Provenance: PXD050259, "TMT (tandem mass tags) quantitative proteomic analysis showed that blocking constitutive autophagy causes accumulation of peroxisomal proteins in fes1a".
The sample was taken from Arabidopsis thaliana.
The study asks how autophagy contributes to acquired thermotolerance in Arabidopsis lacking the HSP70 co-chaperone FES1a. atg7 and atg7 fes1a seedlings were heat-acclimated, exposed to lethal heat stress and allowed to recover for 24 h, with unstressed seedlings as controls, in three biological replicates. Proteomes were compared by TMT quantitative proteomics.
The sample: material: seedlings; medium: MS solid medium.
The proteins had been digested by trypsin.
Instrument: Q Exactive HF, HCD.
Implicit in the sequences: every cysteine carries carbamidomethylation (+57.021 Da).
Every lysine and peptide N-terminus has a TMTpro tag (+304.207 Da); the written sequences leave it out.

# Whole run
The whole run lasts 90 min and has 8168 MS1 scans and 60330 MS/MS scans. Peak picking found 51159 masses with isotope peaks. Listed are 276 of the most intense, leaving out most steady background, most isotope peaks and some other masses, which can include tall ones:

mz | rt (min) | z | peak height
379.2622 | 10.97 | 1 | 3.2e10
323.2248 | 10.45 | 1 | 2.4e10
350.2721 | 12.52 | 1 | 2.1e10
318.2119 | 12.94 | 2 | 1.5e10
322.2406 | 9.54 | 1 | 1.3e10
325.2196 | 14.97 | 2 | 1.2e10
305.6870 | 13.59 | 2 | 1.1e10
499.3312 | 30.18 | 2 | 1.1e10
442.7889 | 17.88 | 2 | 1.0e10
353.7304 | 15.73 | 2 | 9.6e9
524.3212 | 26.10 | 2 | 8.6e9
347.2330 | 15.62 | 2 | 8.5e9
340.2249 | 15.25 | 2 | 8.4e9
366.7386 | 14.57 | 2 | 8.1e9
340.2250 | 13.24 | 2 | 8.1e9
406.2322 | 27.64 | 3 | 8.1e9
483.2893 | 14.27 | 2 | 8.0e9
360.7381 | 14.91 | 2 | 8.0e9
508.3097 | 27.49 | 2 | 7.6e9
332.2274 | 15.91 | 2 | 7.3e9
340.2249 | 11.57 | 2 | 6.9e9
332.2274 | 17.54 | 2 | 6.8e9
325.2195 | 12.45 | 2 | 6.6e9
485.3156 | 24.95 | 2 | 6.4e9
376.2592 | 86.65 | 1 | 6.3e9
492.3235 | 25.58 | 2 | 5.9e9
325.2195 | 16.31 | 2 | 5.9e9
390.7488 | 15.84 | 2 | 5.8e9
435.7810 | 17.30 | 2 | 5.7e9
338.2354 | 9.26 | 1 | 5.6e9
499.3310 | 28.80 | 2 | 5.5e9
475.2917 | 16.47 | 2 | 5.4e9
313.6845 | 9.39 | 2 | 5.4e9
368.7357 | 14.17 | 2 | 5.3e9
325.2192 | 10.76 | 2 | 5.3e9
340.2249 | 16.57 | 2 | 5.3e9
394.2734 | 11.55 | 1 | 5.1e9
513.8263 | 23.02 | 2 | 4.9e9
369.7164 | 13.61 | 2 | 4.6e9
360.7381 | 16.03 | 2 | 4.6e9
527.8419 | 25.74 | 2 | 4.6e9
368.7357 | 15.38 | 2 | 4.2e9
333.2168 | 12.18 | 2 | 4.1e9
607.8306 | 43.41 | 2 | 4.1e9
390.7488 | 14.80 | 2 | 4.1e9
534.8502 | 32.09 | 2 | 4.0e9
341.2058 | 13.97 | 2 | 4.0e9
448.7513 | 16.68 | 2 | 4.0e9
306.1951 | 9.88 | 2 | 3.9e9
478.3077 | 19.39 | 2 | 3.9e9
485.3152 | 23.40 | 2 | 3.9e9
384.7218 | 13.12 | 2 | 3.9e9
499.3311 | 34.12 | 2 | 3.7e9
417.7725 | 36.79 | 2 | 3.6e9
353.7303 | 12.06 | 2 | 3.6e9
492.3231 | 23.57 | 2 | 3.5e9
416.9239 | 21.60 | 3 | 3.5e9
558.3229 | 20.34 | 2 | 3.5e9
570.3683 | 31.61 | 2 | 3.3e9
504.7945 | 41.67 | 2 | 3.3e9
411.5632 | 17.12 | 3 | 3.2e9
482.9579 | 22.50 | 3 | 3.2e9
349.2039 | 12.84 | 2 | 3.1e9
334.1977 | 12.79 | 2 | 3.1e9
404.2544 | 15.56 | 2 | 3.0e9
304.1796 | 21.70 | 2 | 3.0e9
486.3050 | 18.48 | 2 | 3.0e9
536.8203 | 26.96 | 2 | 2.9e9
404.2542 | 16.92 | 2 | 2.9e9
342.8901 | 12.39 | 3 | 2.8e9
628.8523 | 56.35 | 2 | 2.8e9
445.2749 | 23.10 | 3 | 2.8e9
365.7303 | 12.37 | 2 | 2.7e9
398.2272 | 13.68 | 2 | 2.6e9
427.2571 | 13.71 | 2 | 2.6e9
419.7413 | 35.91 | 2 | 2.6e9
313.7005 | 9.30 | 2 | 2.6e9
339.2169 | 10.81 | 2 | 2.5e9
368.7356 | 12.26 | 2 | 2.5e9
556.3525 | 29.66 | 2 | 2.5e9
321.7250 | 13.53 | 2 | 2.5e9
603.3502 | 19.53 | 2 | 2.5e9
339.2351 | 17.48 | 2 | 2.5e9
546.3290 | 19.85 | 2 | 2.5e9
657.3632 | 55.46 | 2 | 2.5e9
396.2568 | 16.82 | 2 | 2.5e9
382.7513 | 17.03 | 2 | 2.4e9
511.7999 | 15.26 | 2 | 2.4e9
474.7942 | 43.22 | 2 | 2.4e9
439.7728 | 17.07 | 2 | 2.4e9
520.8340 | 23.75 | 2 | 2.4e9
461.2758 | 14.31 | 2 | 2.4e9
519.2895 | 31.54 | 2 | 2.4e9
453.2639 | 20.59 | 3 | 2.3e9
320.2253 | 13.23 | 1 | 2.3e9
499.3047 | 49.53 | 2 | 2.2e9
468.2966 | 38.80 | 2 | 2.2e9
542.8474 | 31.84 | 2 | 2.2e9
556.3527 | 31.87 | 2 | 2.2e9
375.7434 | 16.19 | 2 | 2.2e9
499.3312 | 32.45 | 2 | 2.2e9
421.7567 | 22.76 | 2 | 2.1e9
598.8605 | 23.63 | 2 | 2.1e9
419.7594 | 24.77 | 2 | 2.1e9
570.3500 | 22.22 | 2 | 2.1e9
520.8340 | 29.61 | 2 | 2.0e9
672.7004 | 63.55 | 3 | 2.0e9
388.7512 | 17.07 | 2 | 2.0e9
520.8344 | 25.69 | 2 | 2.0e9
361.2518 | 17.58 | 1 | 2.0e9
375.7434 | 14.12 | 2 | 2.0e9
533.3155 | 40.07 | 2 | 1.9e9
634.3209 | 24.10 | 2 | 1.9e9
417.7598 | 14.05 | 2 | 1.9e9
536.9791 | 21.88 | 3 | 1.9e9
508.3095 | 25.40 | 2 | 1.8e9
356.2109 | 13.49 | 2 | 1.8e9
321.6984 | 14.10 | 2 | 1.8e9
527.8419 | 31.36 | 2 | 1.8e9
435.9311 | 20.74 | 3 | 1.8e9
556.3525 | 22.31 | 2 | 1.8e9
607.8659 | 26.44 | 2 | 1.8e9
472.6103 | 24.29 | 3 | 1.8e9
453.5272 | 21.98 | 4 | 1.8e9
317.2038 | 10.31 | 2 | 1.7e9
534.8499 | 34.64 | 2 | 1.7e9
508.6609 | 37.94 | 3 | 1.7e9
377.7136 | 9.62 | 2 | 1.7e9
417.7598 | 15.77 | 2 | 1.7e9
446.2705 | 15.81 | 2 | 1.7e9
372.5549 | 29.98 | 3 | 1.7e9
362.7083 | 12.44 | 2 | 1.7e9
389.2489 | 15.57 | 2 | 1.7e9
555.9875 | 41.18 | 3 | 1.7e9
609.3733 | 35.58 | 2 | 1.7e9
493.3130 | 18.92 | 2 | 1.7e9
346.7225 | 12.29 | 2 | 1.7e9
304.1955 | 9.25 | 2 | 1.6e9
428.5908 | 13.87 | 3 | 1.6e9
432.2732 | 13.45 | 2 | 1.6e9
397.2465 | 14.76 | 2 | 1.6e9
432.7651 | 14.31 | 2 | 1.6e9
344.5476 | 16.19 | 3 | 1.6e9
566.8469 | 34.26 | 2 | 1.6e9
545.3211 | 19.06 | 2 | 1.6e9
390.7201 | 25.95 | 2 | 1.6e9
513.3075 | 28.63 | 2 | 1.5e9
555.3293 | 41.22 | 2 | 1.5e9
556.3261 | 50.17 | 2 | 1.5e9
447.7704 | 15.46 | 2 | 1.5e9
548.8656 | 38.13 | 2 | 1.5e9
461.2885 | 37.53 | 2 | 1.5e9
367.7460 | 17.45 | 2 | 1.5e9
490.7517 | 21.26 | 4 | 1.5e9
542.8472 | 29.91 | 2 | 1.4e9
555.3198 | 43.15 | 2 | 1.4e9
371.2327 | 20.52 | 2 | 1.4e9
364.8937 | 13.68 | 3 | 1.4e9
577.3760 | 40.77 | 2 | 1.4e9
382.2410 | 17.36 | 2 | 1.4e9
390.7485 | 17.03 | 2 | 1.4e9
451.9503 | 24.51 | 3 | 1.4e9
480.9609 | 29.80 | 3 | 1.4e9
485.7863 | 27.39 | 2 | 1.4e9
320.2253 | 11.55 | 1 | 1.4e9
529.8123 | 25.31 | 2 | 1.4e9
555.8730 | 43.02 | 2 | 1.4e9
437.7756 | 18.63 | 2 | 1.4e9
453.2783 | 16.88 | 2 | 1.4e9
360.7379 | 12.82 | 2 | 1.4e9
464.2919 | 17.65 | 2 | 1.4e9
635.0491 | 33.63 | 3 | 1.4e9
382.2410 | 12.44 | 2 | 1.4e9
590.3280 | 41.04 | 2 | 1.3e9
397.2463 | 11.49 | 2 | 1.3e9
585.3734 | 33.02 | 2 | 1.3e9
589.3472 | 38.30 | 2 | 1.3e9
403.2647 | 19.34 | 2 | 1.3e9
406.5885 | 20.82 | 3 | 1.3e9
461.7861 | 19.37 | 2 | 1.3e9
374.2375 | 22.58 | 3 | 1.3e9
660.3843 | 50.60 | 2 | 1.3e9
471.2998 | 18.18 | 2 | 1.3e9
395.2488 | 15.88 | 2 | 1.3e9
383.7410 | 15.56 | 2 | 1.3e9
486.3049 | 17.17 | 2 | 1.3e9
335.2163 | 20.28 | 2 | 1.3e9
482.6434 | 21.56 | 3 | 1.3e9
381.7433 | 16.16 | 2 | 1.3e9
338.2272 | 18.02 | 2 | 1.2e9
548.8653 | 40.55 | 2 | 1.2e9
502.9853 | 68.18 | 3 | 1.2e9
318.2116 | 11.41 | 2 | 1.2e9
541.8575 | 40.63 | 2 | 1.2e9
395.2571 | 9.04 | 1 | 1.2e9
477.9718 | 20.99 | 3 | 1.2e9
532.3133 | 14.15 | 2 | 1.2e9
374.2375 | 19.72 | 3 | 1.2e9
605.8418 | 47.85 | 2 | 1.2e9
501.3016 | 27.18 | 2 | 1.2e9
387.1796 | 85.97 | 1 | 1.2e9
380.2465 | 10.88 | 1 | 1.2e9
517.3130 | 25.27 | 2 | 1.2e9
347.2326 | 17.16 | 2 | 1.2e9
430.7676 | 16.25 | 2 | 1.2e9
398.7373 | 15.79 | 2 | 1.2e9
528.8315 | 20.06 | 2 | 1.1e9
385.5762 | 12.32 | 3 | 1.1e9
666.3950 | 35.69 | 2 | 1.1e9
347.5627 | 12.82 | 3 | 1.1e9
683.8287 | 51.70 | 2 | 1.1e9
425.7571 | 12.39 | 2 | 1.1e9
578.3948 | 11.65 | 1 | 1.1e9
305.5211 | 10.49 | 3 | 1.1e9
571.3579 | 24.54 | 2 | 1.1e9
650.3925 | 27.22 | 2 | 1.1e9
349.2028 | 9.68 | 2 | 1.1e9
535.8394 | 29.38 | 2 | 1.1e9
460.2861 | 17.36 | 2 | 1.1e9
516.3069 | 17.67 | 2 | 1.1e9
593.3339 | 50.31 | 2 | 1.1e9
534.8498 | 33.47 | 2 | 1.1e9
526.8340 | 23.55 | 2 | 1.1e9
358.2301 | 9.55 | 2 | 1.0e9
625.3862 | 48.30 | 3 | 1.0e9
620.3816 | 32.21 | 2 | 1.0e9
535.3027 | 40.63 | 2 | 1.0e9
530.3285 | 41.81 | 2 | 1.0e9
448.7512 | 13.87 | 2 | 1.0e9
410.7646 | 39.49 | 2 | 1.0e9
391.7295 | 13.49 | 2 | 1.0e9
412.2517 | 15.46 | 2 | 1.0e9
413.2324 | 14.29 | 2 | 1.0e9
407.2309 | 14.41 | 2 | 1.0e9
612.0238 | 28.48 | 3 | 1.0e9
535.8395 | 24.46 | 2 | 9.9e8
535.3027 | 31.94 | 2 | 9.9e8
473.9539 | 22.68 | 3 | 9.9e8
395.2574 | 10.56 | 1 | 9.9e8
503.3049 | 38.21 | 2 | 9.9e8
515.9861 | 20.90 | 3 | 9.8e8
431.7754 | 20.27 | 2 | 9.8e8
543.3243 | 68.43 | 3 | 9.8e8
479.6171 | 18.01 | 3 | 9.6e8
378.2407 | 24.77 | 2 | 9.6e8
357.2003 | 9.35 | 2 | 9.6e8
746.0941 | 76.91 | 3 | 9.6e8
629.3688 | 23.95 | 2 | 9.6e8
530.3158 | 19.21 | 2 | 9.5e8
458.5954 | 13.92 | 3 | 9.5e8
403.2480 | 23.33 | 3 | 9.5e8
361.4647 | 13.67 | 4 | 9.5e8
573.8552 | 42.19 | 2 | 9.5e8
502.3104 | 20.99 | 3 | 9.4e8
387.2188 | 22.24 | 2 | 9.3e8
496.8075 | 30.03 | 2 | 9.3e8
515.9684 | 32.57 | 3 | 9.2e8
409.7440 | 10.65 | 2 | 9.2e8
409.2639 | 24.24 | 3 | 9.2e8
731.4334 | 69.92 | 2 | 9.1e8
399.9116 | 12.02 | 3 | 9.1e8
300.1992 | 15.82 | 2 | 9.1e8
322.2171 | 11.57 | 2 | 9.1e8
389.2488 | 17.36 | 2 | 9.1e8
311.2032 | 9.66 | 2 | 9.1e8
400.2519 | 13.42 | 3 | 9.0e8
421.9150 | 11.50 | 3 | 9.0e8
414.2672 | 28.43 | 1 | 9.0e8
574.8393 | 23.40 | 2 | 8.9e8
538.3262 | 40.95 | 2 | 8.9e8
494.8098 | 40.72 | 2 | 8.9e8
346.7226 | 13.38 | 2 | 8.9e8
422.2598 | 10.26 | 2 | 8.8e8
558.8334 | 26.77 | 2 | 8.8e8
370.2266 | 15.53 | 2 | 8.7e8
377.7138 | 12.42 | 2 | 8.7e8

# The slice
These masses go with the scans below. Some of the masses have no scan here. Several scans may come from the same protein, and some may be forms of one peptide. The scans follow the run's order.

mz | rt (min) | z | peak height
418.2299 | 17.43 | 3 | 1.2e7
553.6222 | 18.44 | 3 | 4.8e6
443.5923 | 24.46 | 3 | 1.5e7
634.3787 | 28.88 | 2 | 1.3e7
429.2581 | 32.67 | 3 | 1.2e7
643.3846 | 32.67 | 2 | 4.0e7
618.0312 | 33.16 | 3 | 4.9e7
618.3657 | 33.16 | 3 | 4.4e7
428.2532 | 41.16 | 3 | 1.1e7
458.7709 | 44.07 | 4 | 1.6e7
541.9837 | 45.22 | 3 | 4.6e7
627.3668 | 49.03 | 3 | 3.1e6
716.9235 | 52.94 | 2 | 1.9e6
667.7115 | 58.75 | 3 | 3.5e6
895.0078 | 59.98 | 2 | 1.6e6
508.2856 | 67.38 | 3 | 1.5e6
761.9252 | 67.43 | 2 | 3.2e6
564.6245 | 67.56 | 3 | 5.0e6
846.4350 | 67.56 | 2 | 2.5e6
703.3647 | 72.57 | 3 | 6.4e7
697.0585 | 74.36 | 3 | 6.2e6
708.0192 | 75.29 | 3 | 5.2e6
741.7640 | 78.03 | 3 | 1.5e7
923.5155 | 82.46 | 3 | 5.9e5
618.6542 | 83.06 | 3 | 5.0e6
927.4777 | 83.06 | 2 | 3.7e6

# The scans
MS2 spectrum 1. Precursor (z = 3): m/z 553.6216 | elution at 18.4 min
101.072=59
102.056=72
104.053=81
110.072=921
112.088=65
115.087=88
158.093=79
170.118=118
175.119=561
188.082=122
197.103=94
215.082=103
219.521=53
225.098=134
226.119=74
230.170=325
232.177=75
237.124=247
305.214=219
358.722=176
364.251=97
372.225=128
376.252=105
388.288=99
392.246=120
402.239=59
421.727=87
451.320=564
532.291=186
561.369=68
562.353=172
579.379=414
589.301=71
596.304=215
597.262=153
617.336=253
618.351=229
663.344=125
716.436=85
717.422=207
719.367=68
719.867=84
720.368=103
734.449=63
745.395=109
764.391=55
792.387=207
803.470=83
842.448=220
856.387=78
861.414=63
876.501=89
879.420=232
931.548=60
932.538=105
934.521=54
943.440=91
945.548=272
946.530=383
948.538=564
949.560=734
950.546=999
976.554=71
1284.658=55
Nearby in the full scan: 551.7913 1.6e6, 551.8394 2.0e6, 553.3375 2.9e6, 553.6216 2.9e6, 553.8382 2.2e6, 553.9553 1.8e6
Marked peaks:
m/z 101.072: Q immonium
m/z 102.056: E immonium
m/z 104.053: M immonium
m/z 110.072: H immonium
m/z 305.214: whole tag
m/z 358.722: y3^2
m/z 364.251: a1
m/z 392.246: b1
m/z 402.239: y4^2
m/z 451.320: y1
m/z 532.291: precursor-CH4SO^3
m/z 561.369: y2-H2O
m/z 562.353: y2-NH3
m/z 579.379: y2
m/z 596.304: b3
m/z 663.344: b4-CH4SO
m/z 716.436: y3
m/z 792.387: b5-CH4SO
m/z 803.470: y4
m/z 856.387: b5
m/z 879.420: b6-CH4SO
Putative peptide: SM[+15.9949]GMESHQK (prob. 98%)
From: Protease Do-like 9 (DEGP9, Q9FL12)

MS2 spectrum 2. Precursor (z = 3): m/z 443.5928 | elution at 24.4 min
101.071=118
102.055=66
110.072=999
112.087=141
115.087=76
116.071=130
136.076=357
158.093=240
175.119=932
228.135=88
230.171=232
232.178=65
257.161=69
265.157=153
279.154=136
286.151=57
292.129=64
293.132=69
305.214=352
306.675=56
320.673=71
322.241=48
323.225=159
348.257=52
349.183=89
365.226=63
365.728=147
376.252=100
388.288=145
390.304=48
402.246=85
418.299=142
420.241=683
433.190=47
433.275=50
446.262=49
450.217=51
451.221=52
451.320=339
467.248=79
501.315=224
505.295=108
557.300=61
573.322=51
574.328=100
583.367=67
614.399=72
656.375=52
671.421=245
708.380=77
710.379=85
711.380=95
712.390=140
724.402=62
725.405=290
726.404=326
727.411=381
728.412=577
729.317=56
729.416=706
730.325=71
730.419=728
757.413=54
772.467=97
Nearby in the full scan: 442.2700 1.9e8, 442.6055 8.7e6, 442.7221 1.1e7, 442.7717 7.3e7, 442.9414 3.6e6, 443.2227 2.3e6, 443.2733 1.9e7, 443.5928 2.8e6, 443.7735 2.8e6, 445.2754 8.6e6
Marked peaks:
m/z 101.071: Q immonium
m/z 110.072: H immonium
m/z 112.087: R-NH3 immonium
m/z 158.093: y1-NH3
m/z 175.119: y1
m/z 257.161: y2-NH3
m/z 279.154: b2^2
m/z 305.214: whole tag
m/z 320.673: b3-H2O^2
m/z 349.183: b4-H2O^2
m/z 402.246: y3
m/z 420.241: b1
m/z 446.262: y8-H2O^2
m/z 501.315: y4
m/z 557.300: b2
m/z 614.399: y5
m/z 671.421: y6
m/z 772.467: y7
Putative peptide: DHTGIVQVR (prob. 99%)
From: Aspartate--tRNA ligase, chloroplastic/mitochondrial (At4g33760, F4JJT9)

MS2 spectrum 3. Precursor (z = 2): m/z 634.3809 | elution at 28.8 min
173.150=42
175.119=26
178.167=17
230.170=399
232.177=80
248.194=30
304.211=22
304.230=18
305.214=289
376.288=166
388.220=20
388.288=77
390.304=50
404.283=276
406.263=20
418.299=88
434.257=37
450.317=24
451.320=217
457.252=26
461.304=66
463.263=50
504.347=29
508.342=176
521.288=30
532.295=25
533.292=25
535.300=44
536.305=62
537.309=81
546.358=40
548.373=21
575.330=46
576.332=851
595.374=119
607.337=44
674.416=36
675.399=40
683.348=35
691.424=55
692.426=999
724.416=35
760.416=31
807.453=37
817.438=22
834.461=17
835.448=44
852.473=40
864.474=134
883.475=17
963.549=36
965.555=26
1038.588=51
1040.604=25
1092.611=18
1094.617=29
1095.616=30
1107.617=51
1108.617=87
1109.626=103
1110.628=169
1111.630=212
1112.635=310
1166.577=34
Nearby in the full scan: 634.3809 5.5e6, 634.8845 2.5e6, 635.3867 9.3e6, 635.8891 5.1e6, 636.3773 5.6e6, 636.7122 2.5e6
Marked peaks:
m/z 305.214: whole tag
m/z 376.288: a1
m/z 404.283: b1
m/z 451.320: y1
m/z 461.304: b2
m/z 508.342: y2
m/z 576.332: b3
m/z 595.374: y3
m/z 674.416: y4-H2O
m/z 675.399: y4-NH3
m/z 692.426: y4
m/z 760.416: b5
m/z 807.453: y5
m/z 817.438: b6
m/z 864.474: y6
Putative peptide: VGDPSGK (prob. 99%)
From: Tyrosine--tRNA ligase, chloroplastic/mitochondrial (EMB2768, Q9M876)

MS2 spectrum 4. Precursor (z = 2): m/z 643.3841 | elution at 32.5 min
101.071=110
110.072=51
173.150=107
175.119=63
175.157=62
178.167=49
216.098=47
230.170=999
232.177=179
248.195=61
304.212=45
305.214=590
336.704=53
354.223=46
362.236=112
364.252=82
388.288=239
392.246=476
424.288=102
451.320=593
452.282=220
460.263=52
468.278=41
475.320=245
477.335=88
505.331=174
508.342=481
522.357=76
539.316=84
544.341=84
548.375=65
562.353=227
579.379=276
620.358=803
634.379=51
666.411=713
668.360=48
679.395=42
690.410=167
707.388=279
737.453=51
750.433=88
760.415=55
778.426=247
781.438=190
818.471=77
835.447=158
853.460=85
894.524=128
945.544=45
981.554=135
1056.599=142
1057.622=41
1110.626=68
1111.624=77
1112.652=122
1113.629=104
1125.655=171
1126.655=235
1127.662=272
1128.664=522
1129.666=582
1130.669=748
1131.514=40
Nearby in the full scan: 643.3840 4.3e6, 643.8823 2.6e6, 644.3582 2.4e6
Marked peaks:
m/z 216.098: int SAG
m/z 305.214: whole tag
m/z 364.252: a1
m/z 392.246: b1
m/z 451.320: y1
m/z 477.335: a2
m/z 505.331: b2
m/z 508.342: y2
m/z 562.353: y3-NH3
m/z 579.379: y3
m/z 620.358: b3
m/z 634.379: precursor-H2O^2
m/z 666.411: y4
m/z 679.395: a4
m/z 707.388: b4
m/z 750.433: a5
m/z 760.415: b5-H2O
m/z 778.426: b5
m/z 781.438: y5
m/z 835.447: b6
m/z 894.524: y6
Putative peptide: SLDSAGK (prob. 99%)
From: Aspartate--tRNA ligase, chloroplastic/mitochondrial (At4g33760, F4JJT9) (or a close relative)

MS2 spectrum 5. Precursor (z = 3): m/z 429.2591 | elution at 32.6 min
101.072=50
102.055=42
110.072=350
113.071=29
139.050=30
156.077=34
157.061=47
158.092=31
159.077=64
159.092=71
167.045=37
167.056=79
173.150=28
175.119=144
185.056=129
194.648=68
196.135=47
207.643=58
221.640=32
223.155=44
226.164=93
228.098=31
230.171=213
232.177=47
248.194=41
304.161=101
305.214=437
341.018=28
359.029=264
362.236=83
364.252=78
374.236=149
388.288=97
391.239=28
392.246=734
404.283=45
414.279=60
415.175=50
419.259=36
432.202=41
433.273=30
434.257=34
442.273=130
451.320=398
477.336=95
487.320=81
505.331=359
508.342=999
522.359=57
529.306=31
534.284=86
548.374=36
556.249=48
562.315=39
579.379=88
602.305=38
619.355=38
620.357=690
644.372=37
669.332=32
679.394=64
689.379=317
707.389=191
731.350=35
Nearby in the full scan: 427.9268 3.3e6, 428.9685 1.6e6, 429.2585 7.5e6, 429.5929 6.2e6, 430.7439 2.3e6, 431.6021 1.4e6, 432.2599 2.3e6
Same neutral mass as scan 4, at another charge and at about the same time. The peaks in common include that scan's b1, b2, b3, b4, y1, y2 and y3.
Marked peaks:
m/z 159.077: int SA
m/z 226.164: y1^2
m/z 305.214: whole tag
m/z 364.252: a1
m/z 392.246: b1
m/z 451.320: y1
m/z 477.336: a2
m/z 487.320: b2-H2O
m/z 505.331: b2
m/z 508.342: y2
m/z 579.379: y3
m/z 620.357: b3
m/z 679.394: a4
m/z 689.379: b4-H2O
m/z 707.389: b4
Putative peptide: SLDSAGK (prob. 99%)
From: Aspartate--tRNA ligase, chloroplastic/mitochondrial (At4g33760, F4JJT9) (or a close relative)

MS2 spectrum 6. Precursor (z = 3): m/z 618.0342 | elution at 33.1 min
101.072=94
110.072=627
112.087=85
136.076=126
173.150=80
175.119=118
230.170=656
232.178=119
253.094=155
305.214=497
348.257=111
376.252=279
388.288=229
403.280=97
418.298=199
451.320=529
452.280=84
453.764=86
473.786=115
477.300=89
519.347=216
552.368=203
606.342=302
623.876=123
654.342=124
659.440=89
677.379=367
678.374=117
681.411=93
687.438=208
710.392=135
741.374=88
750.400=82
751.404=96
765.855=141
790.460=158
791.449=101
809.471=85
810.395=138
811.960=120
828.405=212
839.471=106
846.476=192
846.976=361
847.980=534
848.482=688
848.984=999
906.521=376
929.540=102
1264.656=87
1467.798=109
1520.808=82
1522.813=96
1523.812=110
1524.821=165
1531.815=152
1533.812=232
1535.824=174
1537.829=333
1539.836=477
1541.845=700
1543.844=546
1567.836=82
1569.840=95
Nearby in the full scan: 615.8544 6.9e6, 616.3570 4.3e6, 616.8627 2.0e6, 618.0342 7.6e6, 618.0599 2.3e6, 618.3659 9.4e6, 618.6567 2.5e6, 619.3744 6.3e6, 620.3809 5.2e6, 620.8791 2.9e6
Marked peaks:
m/z 112.087: R-NH3 immonium
m/z 305.214: whole tag
m/z 348.257: a1
m/z 376.252: b1
m/z 451.320: y1
m/z 453.764: y6^2
m/z 473.786: b6^2
m/z 477.300: b2
m/z 552.368: y2
m/z 606.342: b3
m/z 623.876: y9^2
m/z 677.379: b4
m/z 681.411: y3
m/z 790.460: b5
m/z 809.471: y5
m/z 906.521: y6
m/z 929.540: b6-NH3
Putative peptide: ATEALRPGAETK (prob. 99%)
From: Tyrosine--tRNA ligase, chloroplastic/mitochondrial (EMB2768, Q9M876)

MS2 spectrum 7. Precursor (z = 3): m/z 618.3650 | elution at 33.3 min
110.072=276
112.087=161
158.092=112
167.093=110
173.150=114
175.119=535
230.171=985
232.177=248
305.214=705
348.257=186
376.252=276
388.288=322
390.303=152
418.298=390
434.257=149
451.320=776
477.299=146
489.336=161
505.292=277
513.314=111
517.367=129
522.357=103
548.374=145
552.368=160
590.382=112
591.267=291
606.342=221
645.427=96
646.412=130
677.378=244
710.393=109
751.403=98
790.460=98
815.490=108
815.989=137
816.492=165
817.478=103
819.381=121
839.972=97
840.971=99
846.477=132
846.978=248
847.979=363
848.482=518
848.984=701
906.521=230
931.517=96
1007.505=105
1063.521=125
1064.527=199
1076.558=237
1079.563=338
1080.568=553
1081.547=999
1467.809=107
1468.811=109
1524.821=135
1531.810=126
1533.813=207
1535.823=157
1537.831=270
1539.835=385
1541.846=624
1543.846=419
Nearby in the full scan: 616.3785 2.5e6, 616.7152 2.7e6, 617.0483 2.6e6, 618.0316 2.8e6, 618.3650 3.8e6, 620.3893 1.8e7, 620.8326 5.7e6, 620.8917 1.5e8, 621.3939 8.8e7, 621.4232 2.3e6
Marked peaks:
m/z 112.087: R-NH3 immonium
m/z 305.214: whole tag
m/z 348.257: a1
m/z 376.252: b1
m/z 451.320: y1
m/z 477.299: b2
m/z 552.368: y2
m/z 606.342: b3
m/z 677.378: b4
m/z 790.460: b5
m/z 906.521: y6
Putative peptide: ATEALRPGAETK isolated at M+1 (prob. 90%)
From: Tyrosine--tRNA ligase, chloroplastic/mitochondrial (EMB2768, Q9M876)

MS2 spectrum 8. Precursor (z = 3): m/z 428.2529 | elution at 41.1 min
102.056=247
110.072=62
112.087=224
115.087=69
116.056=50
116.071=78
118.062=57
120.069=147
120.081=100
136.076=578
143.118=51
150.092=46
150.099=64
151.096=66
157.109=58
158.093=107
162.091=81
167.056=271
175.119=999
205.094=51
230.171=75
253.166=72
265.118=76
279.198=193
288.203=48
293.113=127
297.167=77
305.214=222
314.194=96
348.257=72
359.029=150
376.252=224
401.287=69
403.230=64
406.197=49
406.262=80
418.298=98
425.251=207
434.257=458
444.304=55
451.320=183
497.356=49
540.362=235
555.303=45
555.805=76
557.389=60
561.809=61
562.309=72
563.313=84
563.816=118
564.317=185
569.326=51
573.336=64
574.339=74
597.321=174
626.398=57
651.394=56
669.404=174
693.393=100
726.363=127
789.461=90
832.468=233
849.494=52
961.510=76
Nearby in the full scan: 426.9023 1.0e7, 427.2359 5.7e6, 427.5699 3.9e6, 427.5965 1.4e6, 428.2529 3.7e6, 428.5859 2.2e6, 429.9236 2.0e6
Marked peaks:
m/z 102.056: E immonium
m/z 112.087: R-NH3 immonium
m/z 136.076: Y immonium
m/z 157.109: y1-H2O
m/z 158.093: y1-NH3
m/z 175.119: y1
m/z 265.118: int YE-CO
m/z 279.198: y4^2
m/z 293.113: int YE
m/z 305.214: whole tag
m/z 314.194: y2-NH3
m/z 406.197: int YEL
m/z 406.262: a1
m/z 425.251: y6^2
m/z 434.257: b1
m/z 444.304: y3
m/z 540.362: y4-NH3
m/z 557.389: y4
m/z 569.326: a2
m/z 597.321: b2
m/z 669.404: y5-NH3
m/z 726.363: b3
m/z 832.468: y6-NH3
m/z 849.494: y6
Putative peptide: EYELLRR (prob. 99%)
From: Large ribosomal subunit protein uL5z (RPL11A, P42795) (or a close relative)

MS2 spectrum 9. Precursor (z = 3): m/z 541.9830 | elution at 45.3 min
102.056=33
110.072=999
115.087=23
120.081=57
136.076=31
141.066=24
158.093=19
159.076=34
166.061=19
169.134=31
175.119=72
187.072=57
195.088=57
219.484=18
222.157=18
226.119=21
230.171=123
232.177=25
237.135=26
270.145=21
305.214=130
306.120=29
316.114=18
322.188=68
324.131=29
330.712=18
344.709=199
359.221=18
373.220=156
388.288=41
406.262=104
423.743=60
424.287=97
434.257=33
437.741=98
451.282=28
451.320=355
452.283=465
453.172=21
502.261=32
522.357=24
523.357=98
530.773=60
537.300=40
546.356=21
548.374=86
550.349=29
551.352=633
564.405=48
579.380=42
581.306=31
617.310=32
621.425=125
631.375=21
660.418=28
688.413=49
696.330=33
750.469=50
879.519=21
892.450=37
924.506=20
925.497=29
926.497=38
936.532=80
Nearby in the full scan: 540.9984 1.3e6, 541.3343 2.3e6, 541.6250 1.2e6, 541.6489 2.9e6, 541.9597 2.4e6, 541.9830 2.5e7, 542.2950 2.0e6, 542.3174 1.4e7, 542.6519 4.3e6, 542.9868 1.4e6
Marked peaks:
m/z 102.056: E immonium
m/z 110.072: H immonium
m/z 120.081: F immonium
m/z 159.076: int GE-CO
m/z 187.072: int GE
m/z 195.088: int HG
m/z 237.135: int VH
m/z 305.214: whole tag
m/z 306.120: int HGE-H2O
m/z 316.114: int GEE
m/z 324.131: int HGE
m/z 344.709: b3^2
m/z 373.220: b4^2
m/z 424.287: a1
m/z 437.741: b5^2
m/z 451.320: y1
m/z 452.283: b1
m/z 453.172: int HGEE
m/z 502.261: b6^2
m/z 523.357: a2
m/z 530.773: b7^2
m/z 537.300: y7^2
m/z 551.352: b2
m/z 564.405: y2
m/z 621.425: y3
m/z 660.418: a3
m/z 688.413: b3
m/z 750.469: y4
m/z 879.519: y5
m/z 936.532: y6
Putative peptide: FVHGEEGLK (prob. 99%)
From: Tyrosine--tRNA ligase, chloroplastic/mitochondrial (EMB2768, Q9M876)

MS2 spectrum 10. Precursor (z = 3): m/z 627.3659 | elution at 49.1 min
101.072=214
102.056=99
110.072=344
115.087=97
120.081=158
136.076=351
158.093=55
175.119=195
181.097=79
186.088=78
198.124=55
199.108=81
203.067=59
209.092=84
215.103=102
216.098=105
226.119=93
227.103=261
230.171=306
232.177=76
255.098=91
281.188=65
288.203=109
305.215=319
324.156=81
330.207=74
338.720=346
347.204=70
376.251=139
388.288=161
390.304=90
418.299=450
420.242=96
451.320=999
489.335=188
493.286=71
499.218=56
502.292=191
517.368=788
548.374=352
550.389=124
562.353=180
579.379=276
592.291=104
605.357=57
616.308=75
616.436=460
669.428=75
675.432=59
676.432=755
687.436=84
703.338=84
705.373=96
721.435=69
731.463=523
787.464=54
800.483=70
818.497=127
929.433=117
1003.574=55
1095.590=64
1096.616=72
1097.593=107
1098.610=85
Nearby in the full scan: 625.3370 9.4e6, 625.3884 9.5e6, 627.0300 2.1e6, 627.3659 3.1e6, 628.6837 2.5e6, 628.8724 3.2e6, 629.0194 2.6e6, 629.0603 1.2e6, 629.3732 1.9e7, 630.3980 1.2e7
Marked peaks:
m/z 101.072: Q immonium
m/z 102.056: E immonium
m/z 158.093: int QG-CO
m/z 186.088: int QG
m/z 198.124: int PQ-CO
m/z 199.108: int EP-CO
m/z 203.067: int DS
m/z 209.092: int EP-H2O
m/z 215.103: int VD
m/z 216.098: int SQ
m/z 226.119: int PQ
m/z 227.103: int EP
m/z 305.215: whole tag
m/z 330.207: y3-NH3^2
m/z 338.720: y3^2
m/z 390.304: a1
m/z 418.299: b1
m/z 451.320: y1
m/z 517.368: b2
m/z 562.353: y2-NH3
m/z 579.379: y2
m/z 616.436: b3
m/z 676.432: y3
m/z 731.463: b4
m/z 787.464: y4-H2O
m/z 800.483: b5-H2O
m/z 818.497: b5
m/z 1003.574: b7
Putative peptide: LVVDSQGAEPQK isolated at M+1 (prob. 99%)
From: Calcium-dependent lipid-binding family protein (At1g48090, A0A1P8AMQ1)

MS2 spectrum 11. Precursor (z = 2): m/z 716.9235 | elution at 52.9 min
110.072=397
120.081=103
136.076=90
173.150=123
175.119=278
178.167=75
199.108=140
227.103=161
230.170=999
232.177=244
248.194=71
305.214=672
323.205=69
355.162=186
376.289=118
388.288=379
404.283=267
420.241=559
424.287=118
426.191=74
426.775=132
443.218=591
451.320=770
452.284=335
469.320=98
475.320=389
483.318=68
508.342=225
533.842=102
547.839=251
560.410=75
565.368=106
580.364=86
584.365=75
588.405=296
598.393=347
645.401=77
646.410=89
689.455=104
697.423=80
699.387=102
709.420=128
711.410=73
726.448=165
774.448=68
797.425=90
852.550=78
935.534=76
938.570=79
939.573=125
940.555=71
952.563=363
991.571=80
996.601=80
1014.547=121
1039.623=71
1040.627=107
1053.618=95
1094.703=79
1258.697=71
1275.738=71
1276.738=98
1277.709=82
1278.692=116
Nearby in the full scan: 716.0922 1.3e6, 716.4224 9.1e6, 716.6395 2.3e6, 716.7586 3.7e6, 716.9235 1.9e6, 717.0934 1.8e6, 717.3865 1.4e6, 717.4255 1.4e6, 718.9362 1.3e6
Marked peaks:
m/z 120.081: F immonium
m/z 305.214: whole tag
m/z 424.287: a1
m/z 451.320: y1
m/z 452.284: b1
m/z 565.368: b2
m/z 709.420: b4
Putative peptide: FISGLCK (prob. 45%); or FISAEEK isolated at M+1 (prob. 5%)
More than one sequence is compatible with the scan.

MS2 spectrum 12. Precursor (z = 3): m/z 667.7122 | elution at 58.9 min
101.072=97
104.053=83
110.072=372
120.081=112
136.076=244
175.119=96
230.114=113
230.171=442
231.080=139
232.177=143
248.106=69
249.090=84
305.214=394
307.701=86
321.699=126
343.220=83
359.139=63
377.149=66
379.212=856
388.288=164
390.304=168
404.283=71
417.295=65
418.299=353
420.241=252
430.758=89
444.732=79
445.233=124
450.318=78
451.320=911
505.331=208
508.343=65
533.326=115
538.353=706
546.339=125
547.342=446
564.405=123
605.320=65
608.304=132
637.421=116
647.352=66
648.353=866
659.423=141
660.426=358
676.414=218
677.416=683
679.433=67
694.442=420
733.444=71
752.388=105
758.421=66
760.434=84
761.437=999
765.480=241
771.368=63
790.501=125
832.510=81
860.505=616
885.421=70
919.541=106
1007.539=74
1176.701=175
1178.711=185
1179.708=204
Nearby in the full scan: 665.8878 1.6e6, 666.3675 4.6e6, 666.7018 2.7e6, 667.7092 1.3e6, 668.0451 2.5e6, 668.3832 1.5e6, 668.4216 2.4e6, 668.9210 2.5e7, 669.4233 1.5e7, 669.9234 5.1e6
Marked peaks:
m/z 101.072: Q immonium
m/z 104.053: M immonium
m/z 230.114: int TQ
m/z 231.080: int M[+15.9949]T-H2O
m/z 249.090: int M[+15.9949]T
m/z 305.214: whole tag
m/z 359.139: int M[+15.9949]TQ-H2O
m/z 377.149: int M[+15.9949]TQ
m/z 420.241: b1
m/z 451.320: y1
m/z 505.331: a2
m/z 533.326: b2
m/z 538.353: y2
m/z 637.421: y3
m/z 648.353: b3
m/z 677.416: y4-NH3
m/z 694.442: y4
m/z 733.444: a4
m/z 761.437: b4
m/z 765.480: y5
m/z 832.510: a5
m/z 860.505: b5
m/z 1007.539: b6
Putative peptide: DIDLVM[+15.9949]TQAGVSK (prob. 99%)
From: Nascent polypeptide-associated complex subunit alpha-like protein 5 (At1g33040, Q8LGC6)

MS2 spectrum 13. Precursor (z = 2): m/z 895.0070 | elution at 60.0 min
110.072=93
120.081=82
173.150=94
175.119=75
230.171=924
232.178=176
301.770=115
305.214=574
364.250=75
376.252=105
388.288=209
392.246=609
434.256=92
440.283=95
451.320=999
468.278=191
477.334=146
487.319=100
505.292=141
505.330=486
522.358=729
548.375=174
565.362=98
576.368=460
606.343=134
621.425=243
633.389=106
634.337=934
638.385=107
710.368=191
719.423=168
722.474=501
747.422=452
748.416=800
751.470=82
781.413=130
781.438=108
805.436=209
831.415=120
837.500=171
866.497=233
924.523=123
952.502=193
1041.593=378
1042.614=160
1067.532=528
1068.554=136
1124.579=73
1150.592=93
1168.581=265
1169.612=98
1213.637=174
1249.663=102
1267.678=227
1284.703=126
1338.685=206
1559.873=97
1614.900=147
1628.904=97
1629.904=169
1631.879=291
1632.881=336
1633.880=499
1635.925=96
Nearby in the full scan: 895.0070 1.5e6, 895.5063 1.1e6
Marked peaks:
m/z 120.081: F immonium
m/z 305.214: whole tag
m/z 364.250: a1
m/z 392.246: b1
m/z 451.320: y1
m/z 477.334: a2
m/z 487.319: b2-H2O
m/z 505.330: b2
m/z 522.358: y2
m/z 548.375: a3
m/z 576.368: b3
m/z 621.425: y3
m/z 633.389: b4
m/z 722.474: y4
m/z 748.416: b5
m/z 805.436: b6
m/z 837.500: y5
m/z 952.502: b7
m/z 1041.593: y7
m/z 1067.532: b8
m/z 1168.581: b9
m/z 1213.637: y9
m/z 1338.685: b11
Putative peptide: SLAGDGFDTVAK (prob. 99%)
From: Peroxidase 16 (PER16, Q96518)

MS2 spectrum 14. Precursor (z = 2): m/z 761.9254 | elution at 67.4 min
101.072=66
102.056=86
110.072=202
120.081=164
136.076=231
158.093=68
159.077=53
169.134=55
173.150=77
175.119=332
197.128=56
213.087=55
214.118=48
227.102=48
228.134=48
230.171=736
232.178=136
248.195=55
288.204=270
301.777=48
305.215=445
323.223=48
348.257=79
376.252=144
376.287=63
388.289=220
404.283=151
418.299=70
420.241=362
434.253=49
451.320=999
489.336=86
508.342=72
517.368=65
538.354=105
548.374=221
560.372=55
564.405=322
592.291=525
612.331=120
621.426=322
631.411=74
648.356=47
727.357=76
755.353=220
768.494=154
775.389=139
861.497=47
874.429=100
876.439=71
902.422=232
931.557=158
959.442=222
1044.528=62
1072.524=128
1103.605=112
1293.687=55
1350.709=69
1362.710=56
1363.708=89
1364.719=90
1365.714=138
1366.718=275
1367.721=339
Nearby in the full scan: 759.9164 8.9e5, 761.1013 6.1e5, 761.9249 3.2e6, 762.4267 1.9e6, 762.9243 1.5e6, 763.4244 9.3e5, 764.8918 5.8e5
Marked peaks:
m/z 120.081: F immonium
m/z 136.076: Y immonium
m/z 305.215: whole tag
m/z 420.241: b1
m/z 451.320: y1
m/z 564.405: y2
m/z 592.291: b3
m/z 621.426: y3
m/z 727.357: a4
m/z 755.353: b4
m/z 768.494: y4
m/z 874.429: a5
m/z 902.422: b5
m/z 931.557: y5
m/z 959.442: b6
m/z 1044.528: a7
m/z 1072.524: b7
m/z 1103.605: y7
Putative peptide: DGDYFGLK (prob. 99%)
From: Protein REDUCED CHLOROPLAST COVERAGE 3 (REC3, F4HZK4)

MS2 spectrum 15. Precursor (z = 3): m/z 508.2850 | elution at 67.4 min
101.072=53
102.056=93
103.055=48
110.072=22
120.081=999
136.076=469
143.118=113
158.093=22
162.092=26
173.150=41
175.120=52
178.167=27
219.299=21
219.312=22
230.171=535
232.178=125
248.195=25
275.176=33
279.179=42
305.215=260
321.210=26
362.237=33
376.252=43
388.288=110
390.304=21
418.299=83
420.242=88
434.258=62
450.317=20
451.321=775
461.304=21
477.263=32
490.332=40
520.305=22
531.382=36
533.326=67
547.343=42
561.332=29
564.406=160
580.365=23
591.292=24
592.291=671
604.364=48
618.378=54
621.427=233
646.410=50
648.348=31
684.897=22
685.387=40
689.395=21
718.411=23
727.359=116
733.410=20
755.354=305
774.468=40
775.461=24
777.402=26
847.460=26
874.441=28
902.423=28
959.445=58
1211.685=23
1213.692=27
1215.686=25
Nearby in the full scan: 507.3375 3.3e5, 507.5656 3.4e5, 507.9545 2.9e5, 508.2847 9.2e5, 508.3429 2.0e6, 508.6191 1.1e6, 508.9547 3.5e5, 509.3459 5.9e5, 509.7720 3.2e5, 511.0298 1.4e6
The same neutral mass as scan 14, at another charge and at about the same time. Recurring here: scan 14's b1, b3, b4, b5, b6, y1, y2 and y3.
Marked peaks:
m/z 120.081: F immonium
m/z 136.076: Y immonium
m/z 305.215: whole tag
m/z 420.242: b1
m/z 451.321: y1
m/z 477.263: b2
m/z 564.406: y2
m/z 592.291: b3
m/z 621.427: y3
m/z 727.359: a4
m/z 755.354: b4
m/z 902.423: b5
m/z 959.445: b6
Putative peptide: DGDYFGLK (prob. 99%)
From: Protein REDUCED CHLOROPLAST COVERAGE 3 (REC3, F4HZK4)

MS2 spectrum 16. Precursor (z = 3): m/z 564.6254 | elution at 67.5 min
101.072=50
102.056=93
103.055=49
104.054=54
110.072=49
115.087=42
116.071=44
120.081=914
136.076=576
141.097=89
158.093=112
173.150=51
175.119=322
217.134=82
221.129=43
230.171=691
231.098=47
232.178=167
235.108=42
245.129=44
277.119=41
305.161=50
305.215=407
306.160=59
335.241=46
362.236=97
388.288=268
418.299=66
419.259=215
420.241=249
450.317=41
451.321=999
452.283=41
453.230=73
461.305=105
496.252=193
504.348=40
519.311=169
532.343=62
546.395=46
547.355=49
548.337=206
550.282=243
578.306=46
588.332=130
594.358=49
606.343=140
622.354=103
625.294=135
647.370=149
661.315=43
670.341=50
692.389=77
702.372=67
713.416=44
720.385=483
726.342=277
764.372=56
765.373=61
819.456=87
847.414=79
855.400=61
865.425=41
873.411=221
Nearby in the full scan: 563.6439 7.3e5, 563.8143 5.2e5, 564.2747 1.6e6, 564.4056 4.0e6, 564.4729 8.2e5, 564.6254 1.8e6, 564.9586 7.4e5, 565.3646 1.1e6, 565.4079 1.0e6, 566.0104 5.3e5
Marked peaks:
m/z 102.056: E immonium
m/z 120.081: F immonium
m/z 158.093: y1-NH3
m/z 175.119: y1
m/z 305.161: y2-NH3
m/z 305.215: whole tag
m/z 420.241: b1
m/z 496.252: y4
m/z 519.311: b2
m/z 588.332: b3-H2O
m/z 606.343: b3
m/z 625.294: y5
m/z 692.389: a4
m/z 702.372: b4-H2O
m/z 720.385: b4
m/z 726.342: y6
m/z 819.456: b5
m/z 855.400: y7-H2O
m/z 873.411: y7
Putative peptide: DVSNVFTESSFR (prob. 99%)
From: Aspartate--tRNA ligase, chloroplastic/mitochondrial (At4g33760, F4JJT9)

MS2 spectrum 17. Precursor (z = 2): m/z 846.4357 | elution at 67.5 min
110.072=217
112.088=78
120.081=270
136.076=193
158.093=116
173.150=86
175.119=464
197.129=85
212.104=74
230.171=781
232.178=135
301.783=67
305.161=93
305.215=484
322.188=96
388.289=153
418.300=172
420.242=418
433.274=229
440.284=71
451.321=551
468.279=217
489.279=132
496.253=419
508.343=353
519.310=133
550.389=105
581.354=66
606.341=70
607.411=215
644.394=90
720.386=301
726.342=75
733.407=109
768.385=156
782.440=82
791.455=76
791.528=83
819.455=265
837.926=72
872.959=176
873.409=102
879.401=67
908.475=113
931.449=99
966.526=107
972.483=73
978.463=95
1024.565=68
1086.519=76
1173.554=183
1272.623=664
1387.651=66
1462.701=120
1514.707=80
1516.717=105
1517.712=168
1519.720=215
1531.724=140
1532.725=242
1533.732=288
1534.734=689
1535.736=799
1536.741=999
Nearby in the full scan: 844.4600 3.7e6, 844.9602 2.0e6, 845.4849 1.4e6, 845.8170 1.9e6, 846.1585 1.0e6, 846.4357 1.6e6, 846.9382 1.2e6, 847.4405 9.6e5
Same neutral mass as scan 16, in a different charge state and at about the same time. Shared peaks include that scan's b2, b3, b4, b5, y1, y4, y6 and y7.
Marked peaks:
m/z 112.088: R-NH3 immonium
m/z 120.081: F immonium
m/z 158.093: y1-NH3
m/z 175.119: y1
m/z 305.161: y2-NH3
m/z 305.215: whole tag
m/z 322.188: y2
m/z 420.242: b1
m/z 496.253: y4
m/z 519.310: b2
m/z 606.341: b3
m/z 720.386: b4
m/z 726.342: y6
m/z 791.455: a5
m/z 819.455: b5
m/z 837.926: precursor-NH3^2
m/z 873.409: y7
m/z 966.526: b6
m/z 972.483: y8
m/z 1086.519: y9
m/z 1173.554: y10
m/z 1272.623: y11
Putative peptide: DVSNVFTESSFR (prob. 99%)
From: Aspartate--tRNA ligase, chloroplastic/mitochondrial (At4g33760, F4JJT9)

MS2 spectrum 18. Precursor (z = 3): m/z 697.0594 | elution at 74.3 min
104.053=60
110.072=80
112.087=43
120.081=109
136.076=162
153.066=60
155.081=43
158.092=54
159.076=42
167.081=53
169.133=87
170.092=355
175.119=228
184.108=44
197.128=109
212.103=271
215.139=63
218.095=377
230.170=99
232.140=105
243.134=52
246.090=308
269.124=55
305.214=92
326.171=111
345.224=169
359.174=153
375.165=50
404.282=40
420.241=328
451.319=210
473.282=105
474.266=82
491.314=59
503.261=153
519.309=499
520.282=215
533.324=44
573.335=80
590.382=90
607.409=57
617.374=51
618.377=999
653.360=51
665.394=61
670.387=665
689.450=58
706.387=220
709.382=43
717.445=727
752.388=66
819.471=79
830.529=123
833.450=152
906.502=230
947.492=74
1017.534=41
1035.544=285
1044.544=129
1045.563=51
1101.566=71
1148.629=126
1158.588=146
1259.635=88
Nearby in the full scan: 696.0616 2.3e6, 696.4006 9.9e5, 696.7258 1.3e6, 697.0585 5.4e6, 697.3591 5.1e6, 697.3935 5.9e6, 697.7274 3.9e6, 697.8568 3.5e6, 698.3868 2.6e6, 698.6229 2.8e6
Marked peaks:
m/z 112.087: R-NH3 immonium
m/z 136.076: Y immonium
m/z 155.081: int GP
m/z 158.092: y1-NH3
m/z 159.076: int TG
m/z 169.133: int PV-CO
m/z 175.119: y1
m/z 184.108: int PN-CO
m/z 197.128: int PV
m/z 212.103: int PN
m/z 215.139: int LT
m/z 232.140: y2
m/z 243.134: int EL
m/z 269.124: int GPN
m/z 305.214: whole tag
m/z 326.171: int PVE
m/z 345.224: y3
m/z 375.165: int PNY
m/z 420.241: b1
m/z 474.266: y4
m/z 491.314: a2
m/z 519.309: b2
m/z 573.335: y5
m/z 590.382: a3
m/z 618.377: b3
m/z 653.360: y6-NH3
m/z 670.387: y6
m/z 689.450: a4
m/z 717.445: b4
m/z 830.529: b5
m/z 833.450: y7
m/z 947.492: y8
m/z 1044.544: y9
m/z 1101.566: y10
m/z 1158.588: y11
m/z 1259.635: y12
Putative peptide: DVVVLTGGPNYPVELGR (prob. 99%)
From: Peroxidase 16 (PER16, Q96518)

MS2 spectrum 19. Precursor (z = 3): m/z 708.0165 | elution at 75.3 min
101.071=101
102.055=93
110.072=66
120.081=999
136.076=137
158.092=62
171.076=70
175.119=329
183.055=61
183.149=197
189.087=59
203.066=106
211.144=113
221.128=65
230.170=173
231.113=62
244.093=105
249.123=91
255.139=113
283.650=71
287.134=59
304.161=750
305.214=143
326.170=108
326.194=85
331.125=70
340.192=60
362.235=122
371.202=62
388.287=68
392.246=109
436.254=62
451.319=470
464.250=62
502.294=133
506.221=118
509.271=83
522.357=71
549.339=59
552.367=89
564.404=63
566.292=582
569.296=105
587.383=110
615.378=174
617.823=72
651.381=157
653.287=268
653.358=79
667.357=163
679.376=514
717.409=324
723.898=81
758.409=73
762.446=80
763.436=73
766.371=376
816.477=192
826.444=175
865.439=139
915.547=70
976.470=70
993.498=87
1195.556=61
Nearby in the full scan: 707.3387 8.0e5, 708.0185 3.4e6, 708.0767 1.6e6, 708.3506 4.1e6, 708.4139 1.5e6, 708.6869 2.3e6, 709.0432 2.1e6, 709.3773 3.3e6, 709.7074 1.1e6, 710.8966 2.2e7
Marked peaks:
m/z 101.071: Q immonium
m/z 102.055: E immonium
m/z 120.081: F immonium
m/z 158.092: y1-NH3
m/z 171.076: int TS-H2O
m/z 175.119: y1
m/z 189.087: int TS
m/z 203.066: int SD
m/z 221.128: int FT-CO
m/z 231.113: int FT-H2O
m/z 244.093: int DQ
m/z 249.123: int FT
m/z 287.134: y2-NH3
m/z 304.161: y2
m/z 305.214: whole tag
m/z 331.125: int SDQ
m/z 362.235: b1
m/z 502.294: b3-CH4SO
m/z 506.221: y4
m/z 509.271: b2
m/z 566.292: b3
m/z 615.378: b4-CH4SO
m/z 651.381: a4
m/z 653.287: y5
m/z 679.376: b4
m/z 762.446: b5-CH4SO
m/z 766.371: y6
m/z 826.444: b5
m/z 865.439: y7
m/z 976.470: y8-NH3
m/z 993.498: y8
m/z 1195.556: y10
Putative peptide: GM[+15.9949]GLFTSDQVLFSDER (prob. 99%)
From: Peroxidase 16 (PER16, Q96518)

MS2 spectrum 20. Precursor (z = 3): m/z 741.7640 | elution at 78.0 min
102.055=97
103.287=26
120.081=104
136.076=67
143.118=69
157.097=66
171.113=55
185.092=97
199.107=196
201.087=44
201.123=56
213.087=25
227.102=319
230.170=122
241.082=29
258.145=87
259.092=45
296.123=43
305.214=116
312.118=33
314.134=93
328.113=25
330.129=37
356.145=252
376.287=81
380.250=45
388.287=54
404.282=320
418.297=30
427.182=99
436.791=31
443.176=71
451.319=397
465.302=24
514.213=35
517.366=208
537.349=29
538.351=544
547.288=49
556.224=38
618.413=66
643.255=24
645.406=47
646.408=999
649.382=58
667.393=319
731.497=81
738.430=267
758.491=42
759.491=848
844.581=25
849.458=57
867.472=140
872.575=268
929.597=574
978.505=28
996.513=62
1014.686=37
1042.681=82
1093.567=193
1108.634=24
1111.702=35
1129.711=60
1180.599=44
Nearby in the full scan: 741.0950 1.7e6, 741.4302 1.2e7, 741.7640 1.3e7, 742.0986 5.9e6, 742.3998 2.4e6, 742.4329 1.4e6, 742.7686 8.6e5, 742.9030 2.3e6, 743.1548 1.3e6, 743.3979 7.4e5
Marked peaks:
m/z 102.055: E immonium
m/z 143.118: int IG-CO
m/z 157.097: int SP-CO
m/z 171.113: int IG
m/z 185.092: int SP
m/z 199.107: int PE-CO
m/z 201.087: int EA
m/z 201.123: int IS
m/z 227.102: int PE
m/z 241.082: int EE-H2O
m/z 258.145: int GIS
m/z 259.092: int EE
m/z 296.123: int SPE-H2O
m/z 305.214: whole tag
m/z 312.118: int EEA-H2O
m/z 314.134: int SPE
m/z 330.129: int EEA
m/z 356.145: int PEE
m/z 376.287: a1
m/z 404.282: b1
m/z 427.182: int PEEA
m/z 443.176: int SPEE
m/z 451.319: y1
m/z 517.366: b2
m/z 538.351: y2
m/z 547.288: y7^2
m/z 556.224: int PEEAE
m/z 618.413: a3
m/z 643.255: int PEEAES
m/z 646.408: b3
m/z 649.382: y3-H2O
m/z 667.393: y3
m/z 731.497: a4
m/z 738.430: y4
m/z 759.491: b4
m/z 844.581: a5
m/z 849.458: y5-H2O
m/z 867.472: y5
m/z 872.575: b5
m/z 929.597: b6
m/z 978.505: y6-H2O
m/z 996.513: y6
m/z 1014.686: a7
m/z 1042.681: b7
m/z 1093.567: y7
m/z 1111.702: b8-H2O
m/z 1129.711: b8
m/z 1180.599: y8
Putative peptide: VLEIIGISPEEAESK isolated at M+1 (prob. 99%)
From: Aspartate--tRNA ligase, chloroplastic/mitochondrial (At4g33760, F4JJT9)

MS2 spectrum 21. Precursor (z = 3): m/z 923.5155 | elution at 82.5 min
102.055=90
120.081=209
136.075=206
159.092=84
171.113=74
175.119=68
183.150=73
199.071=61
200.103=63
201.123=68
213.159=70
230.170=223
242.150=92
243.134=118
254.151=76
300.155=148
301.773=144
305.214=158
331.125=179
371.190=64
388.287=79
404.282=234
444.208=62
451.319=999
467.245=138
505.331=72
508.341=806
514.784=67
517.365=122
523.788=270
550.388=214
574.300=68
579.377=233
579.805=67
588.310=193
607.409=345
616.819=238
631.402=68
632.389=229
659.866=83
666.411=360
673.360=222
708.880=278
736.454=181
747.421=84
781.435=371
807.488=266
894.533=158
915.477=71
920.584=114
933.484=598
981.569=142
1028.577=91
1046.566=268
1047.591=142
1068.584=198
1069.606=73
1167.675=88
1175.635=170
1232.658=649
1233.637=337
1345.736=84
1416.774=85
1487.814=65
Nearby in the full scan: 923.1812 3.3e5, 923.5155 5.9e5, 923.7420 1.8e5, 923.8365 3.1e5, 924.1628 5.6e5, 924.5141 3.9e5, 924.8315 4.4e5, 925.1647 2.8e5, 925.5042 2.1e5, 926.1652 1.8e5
Marked peaks:
m/z 102.055: E immonium
m/z 171.113: int GI
m/z 201.123: int SL
m/z 213.159: int LV
m/z 242.150: int GIA
m/z 243.134: int EI
m/z 300.155: int GEI
m/z 305.214: whole tag
m/z 331.125: int DSAG
m/z 371.190: int EGIA
m/z 404.282: b1
m/z 451.319: y1
m/z 508.341: y2
m/z 517.365: b2
m/z 579.377: y3
m/z 632.389: b3
m/z 666.411: y4
m/z 747.421: b4
m/z 781.435: y5
m/z 915.477: b6-H2O
m/z 933.484: b6
m/z 1046.566: b7
m/z 1068.584: y8
Putative peptide: VLDN[+0.9840]GEIEGIAALVSSLDSAGK isolated at M+1 (prob. 90%)
From: Aspartate--tRNA ligase, chloroplastic/mitochondrial (At4g33760, F4JJT9)

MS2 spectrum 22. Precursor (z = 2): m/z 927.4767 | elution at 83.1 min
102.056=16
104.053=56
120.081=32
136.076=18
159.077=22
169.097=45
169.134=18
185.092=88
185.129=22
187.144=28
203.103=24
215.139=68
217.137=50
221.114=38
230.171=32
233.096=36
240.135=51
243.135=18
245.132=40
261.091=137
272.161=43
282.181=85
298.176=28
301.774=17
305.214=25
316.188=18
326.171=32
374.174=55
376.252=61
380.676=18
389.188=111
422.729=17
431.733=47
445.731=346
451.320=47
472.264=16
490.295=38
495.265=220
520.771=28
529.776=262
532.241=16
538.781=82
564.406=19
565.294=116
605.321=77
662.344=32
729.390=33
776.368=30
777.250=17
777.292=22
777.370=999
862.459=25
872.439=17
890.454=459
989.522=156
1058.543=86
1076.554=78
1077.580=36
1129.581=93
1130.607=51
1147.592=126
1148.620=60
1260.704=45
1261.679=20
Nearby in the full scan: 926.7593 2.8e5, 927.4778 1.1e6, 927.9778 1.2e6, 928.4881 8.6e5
Marked peaks:
m/z 102.056: y1-H2O
m/z 104.053: M immonium
m/z 159.077: int SA
m/z 185.129: int AI
m/z 187.144: int LT-CO
m/z 203.103: y2-H2O
m/z 215.139: int LT
m/z 217.137: int IM-CO
m/z 221.114: y2
m/z 233.096: int ME-CO
m/z 243.135: int EL
m/z 245.132: int IM
m/z 261.091: int ME
m/z 272.161: int SAI
m/z 305.214: whole tag
m/z 316.188: y3-H2O
m/z 374.174: int IME
m/z 376.252: b1
m/z 490.295: b2
m/z 605.321: b3
m/z 662.344: b4
m/z 777.370: b5
m/z 862.459: a6
m/z 872.439: b6-H2O
m/z 890.454: b6
m/z 989.522: b7
m/z 1058.543: b8-H2O
m/z 1076.554: b8
m/z 1077.580: y10
m/z 1129.581: b9-H2O
m/z 1147.592: b9
Putative peptide: ANDGDIVSAIMELTT (prob. 99%)
From: Nascent polypeptide-associated complex subunit alpha-like protein 5 (At1g33040, Q8LGC6)

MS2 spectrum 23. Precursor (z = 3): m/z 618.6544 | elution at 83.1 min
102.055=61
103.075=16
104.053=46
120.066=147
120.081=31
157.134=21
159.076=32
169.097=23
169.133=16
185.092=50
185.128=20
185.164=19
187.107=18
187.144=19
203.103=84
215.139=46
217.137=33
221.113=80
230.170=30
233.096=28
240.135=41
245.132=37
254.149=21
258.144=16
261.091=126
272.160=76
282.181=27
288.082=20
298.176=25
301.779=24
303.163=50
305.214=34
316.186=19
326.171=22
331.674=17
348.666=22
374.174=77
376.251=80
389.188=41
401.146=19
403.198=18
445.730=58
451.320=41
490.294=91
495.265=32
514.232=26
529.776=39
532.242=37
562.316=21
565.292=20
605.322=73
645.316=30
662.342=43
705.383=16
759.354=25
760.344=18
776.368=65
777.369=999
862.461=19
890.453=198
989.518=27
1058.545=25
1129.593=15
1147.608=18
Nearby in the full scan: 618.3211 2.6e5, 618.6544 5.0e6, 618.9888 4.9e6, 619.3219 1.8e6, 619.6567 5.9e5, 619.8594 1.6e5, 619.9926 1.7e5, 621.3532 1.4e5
Same neutral mass as scan 22, in a different charge state and at about the same time. Recurring here: that scan's b1, b2, b3, b4, b5, b6, b7 and y2.
Marked peaks:
m/z 102.055: y1-H2O
m/z 104.053: M immonium
m/z 120.066: y1
m/z 157.134: int AI-CO
m/z 159.076: int SA
m/z 169.097: int VS-H2O
m/z 185.128: int AI
m/z 187.107: int VS
m/z 187.144: int LT-CO
m/z 203.103: y2-H2O
m/z 215.139: int LT
m/z 217.137: int IM-CO
m/z 221.113: y2
m/z 233.096: int ME-CO
m/z 240.135: int VSA-H2O
m/z 245.132: int IM
m/z 254.149: int SAI-H2O
m/z 258.144: int VSA
m/z 261.091: int ME
m/z 272.160: int SAI
m/z 288.082: int DGD
m/z 305.214: whole tag
m/z 316.186: y3-H2O
m/z 374.174: int IME
m/z 376.251: b1
m/z 403.198: int SAIM
m/z 490.294: b2
m/z 605.322: b3
m/z 645.316: b4-NH3
m/z 662.342: b4
m/z 759.354: b5-H2O
m/z 760.344: b5-NH3
m/z 777.369: b5
m/z 862.461: a6
m/z 890.453: b6
m/z 989.518: b7
m/z 1058.545: b8-H2O
Putative peptide: ANDGDIVSAIMELTT (prob. 99%)
From: Nascent polypeptide-associated complex subunit alpha-like protein 5 (At1g33040, Q8LGC6)

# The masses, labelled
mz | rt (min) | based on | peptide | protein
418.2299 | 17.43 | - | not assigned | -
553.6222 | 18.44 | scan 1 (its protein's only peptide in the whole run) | SM[+15.9949]GMESHQK | DEGP9 (rests on one peptide)
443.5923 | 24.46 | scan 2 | DHTGIVQVR | At4g33760
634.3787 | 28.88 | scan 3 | VGDPSGK | EMB2768
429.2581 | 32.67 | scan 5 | SLDSAGK | At4g33760 (or a close relative)
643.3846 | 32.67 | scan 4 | SLDSAGK | At4g33760 (or a close relative)
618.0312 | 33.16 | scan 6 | ATEALRPGAETK | EMB2768
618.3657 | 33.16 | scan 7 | ATEALRPGAETK isolated at M+1 | EMB2768
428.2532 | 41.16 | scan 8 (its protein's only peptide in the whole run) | EYELLRR | RPL11A (or a close relative) (rests on one peptide)
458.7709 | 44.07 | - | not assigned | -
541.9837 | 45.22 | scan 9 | FVHGEEGLK | EMB2768
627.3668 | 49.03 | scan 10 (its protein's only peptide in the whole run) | LVVDSQGAEPQK isolated at M+1 | Calcium-dependent lipid-binding family protein (A0A1P8AMQ1) (rests on one peptide)
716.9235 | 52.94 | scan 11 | FISGLCK (only a guess) | -
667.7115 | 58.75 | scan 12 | DIDLVM[+15.9949]TQAGVSK | At1g33040
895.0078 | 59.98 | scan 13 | SLAGDGFDTVAK | PER16
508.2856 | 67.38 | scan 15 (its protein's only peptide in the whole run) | DGDYFGLK | REC3 (rests on one peptide)
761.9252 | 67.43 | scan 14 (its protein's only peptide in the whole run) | DGDYFGLK | REC3 (rests on one peptide)
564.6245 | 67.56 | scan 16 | DVSNVFTESSFR | At4g33760
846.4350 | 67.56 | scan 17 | DVSNVFTESSFR | At4g33760
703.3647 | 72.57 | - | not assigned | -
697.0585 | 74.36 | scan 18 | DVVVLTGGPNYPVELGR | PER16
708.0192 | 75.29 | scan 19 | GM[+15.9949]GLFTSDQVLFSDER | PER16
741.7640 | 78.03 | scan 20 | VLEIIGISPEEAESK isolated at M+1 | At4g33760
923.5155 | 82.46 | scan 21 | VLDN[+0.9840]GEIEGIAALVSSLDSAGK isolated at M+1 | At4g33760
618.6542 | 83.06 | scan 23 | ANDGDIVSAIMELTT | At1g33040
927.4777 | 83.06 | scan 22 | ANDGDIVSAIMELTT | At1g33040

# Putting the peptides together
- Scans 2, 4, 5, 16, 17, 20 and 21: 5 peptides of Aspartate--tRNA ligase, chloroplastic/mitochondrial (At4g33760, F4JJT9). These scans cover residues 113-121, 377-388, 439-460 and 579-593 of its 664 residues. 1 of the peptides could also come from a close relative.
- Scans 3, 6, 7 and 9: 3 peptides of Tyrosine--tRNA ligase, chloroplastic/mitochondrial (EMB2768, Q9M876). These scans cover residues 160-166, 394-402 and 407-418 of its 511 residues.
- Scans 12, 22 and 23: 2 peptides of Nascent polypeptide-associated complex subunit alpha-like protein 5 (At1g33040, Q8LGC6). These scans cover residues 174-186 and 195-209 of its 209 residues.
- Scans 13, 18 and 19: 3 peptides of Peroxidase 16 (PER16, Q96518). These scans cover residues 91-102, 129-145 and 261-276 of its 323 residues.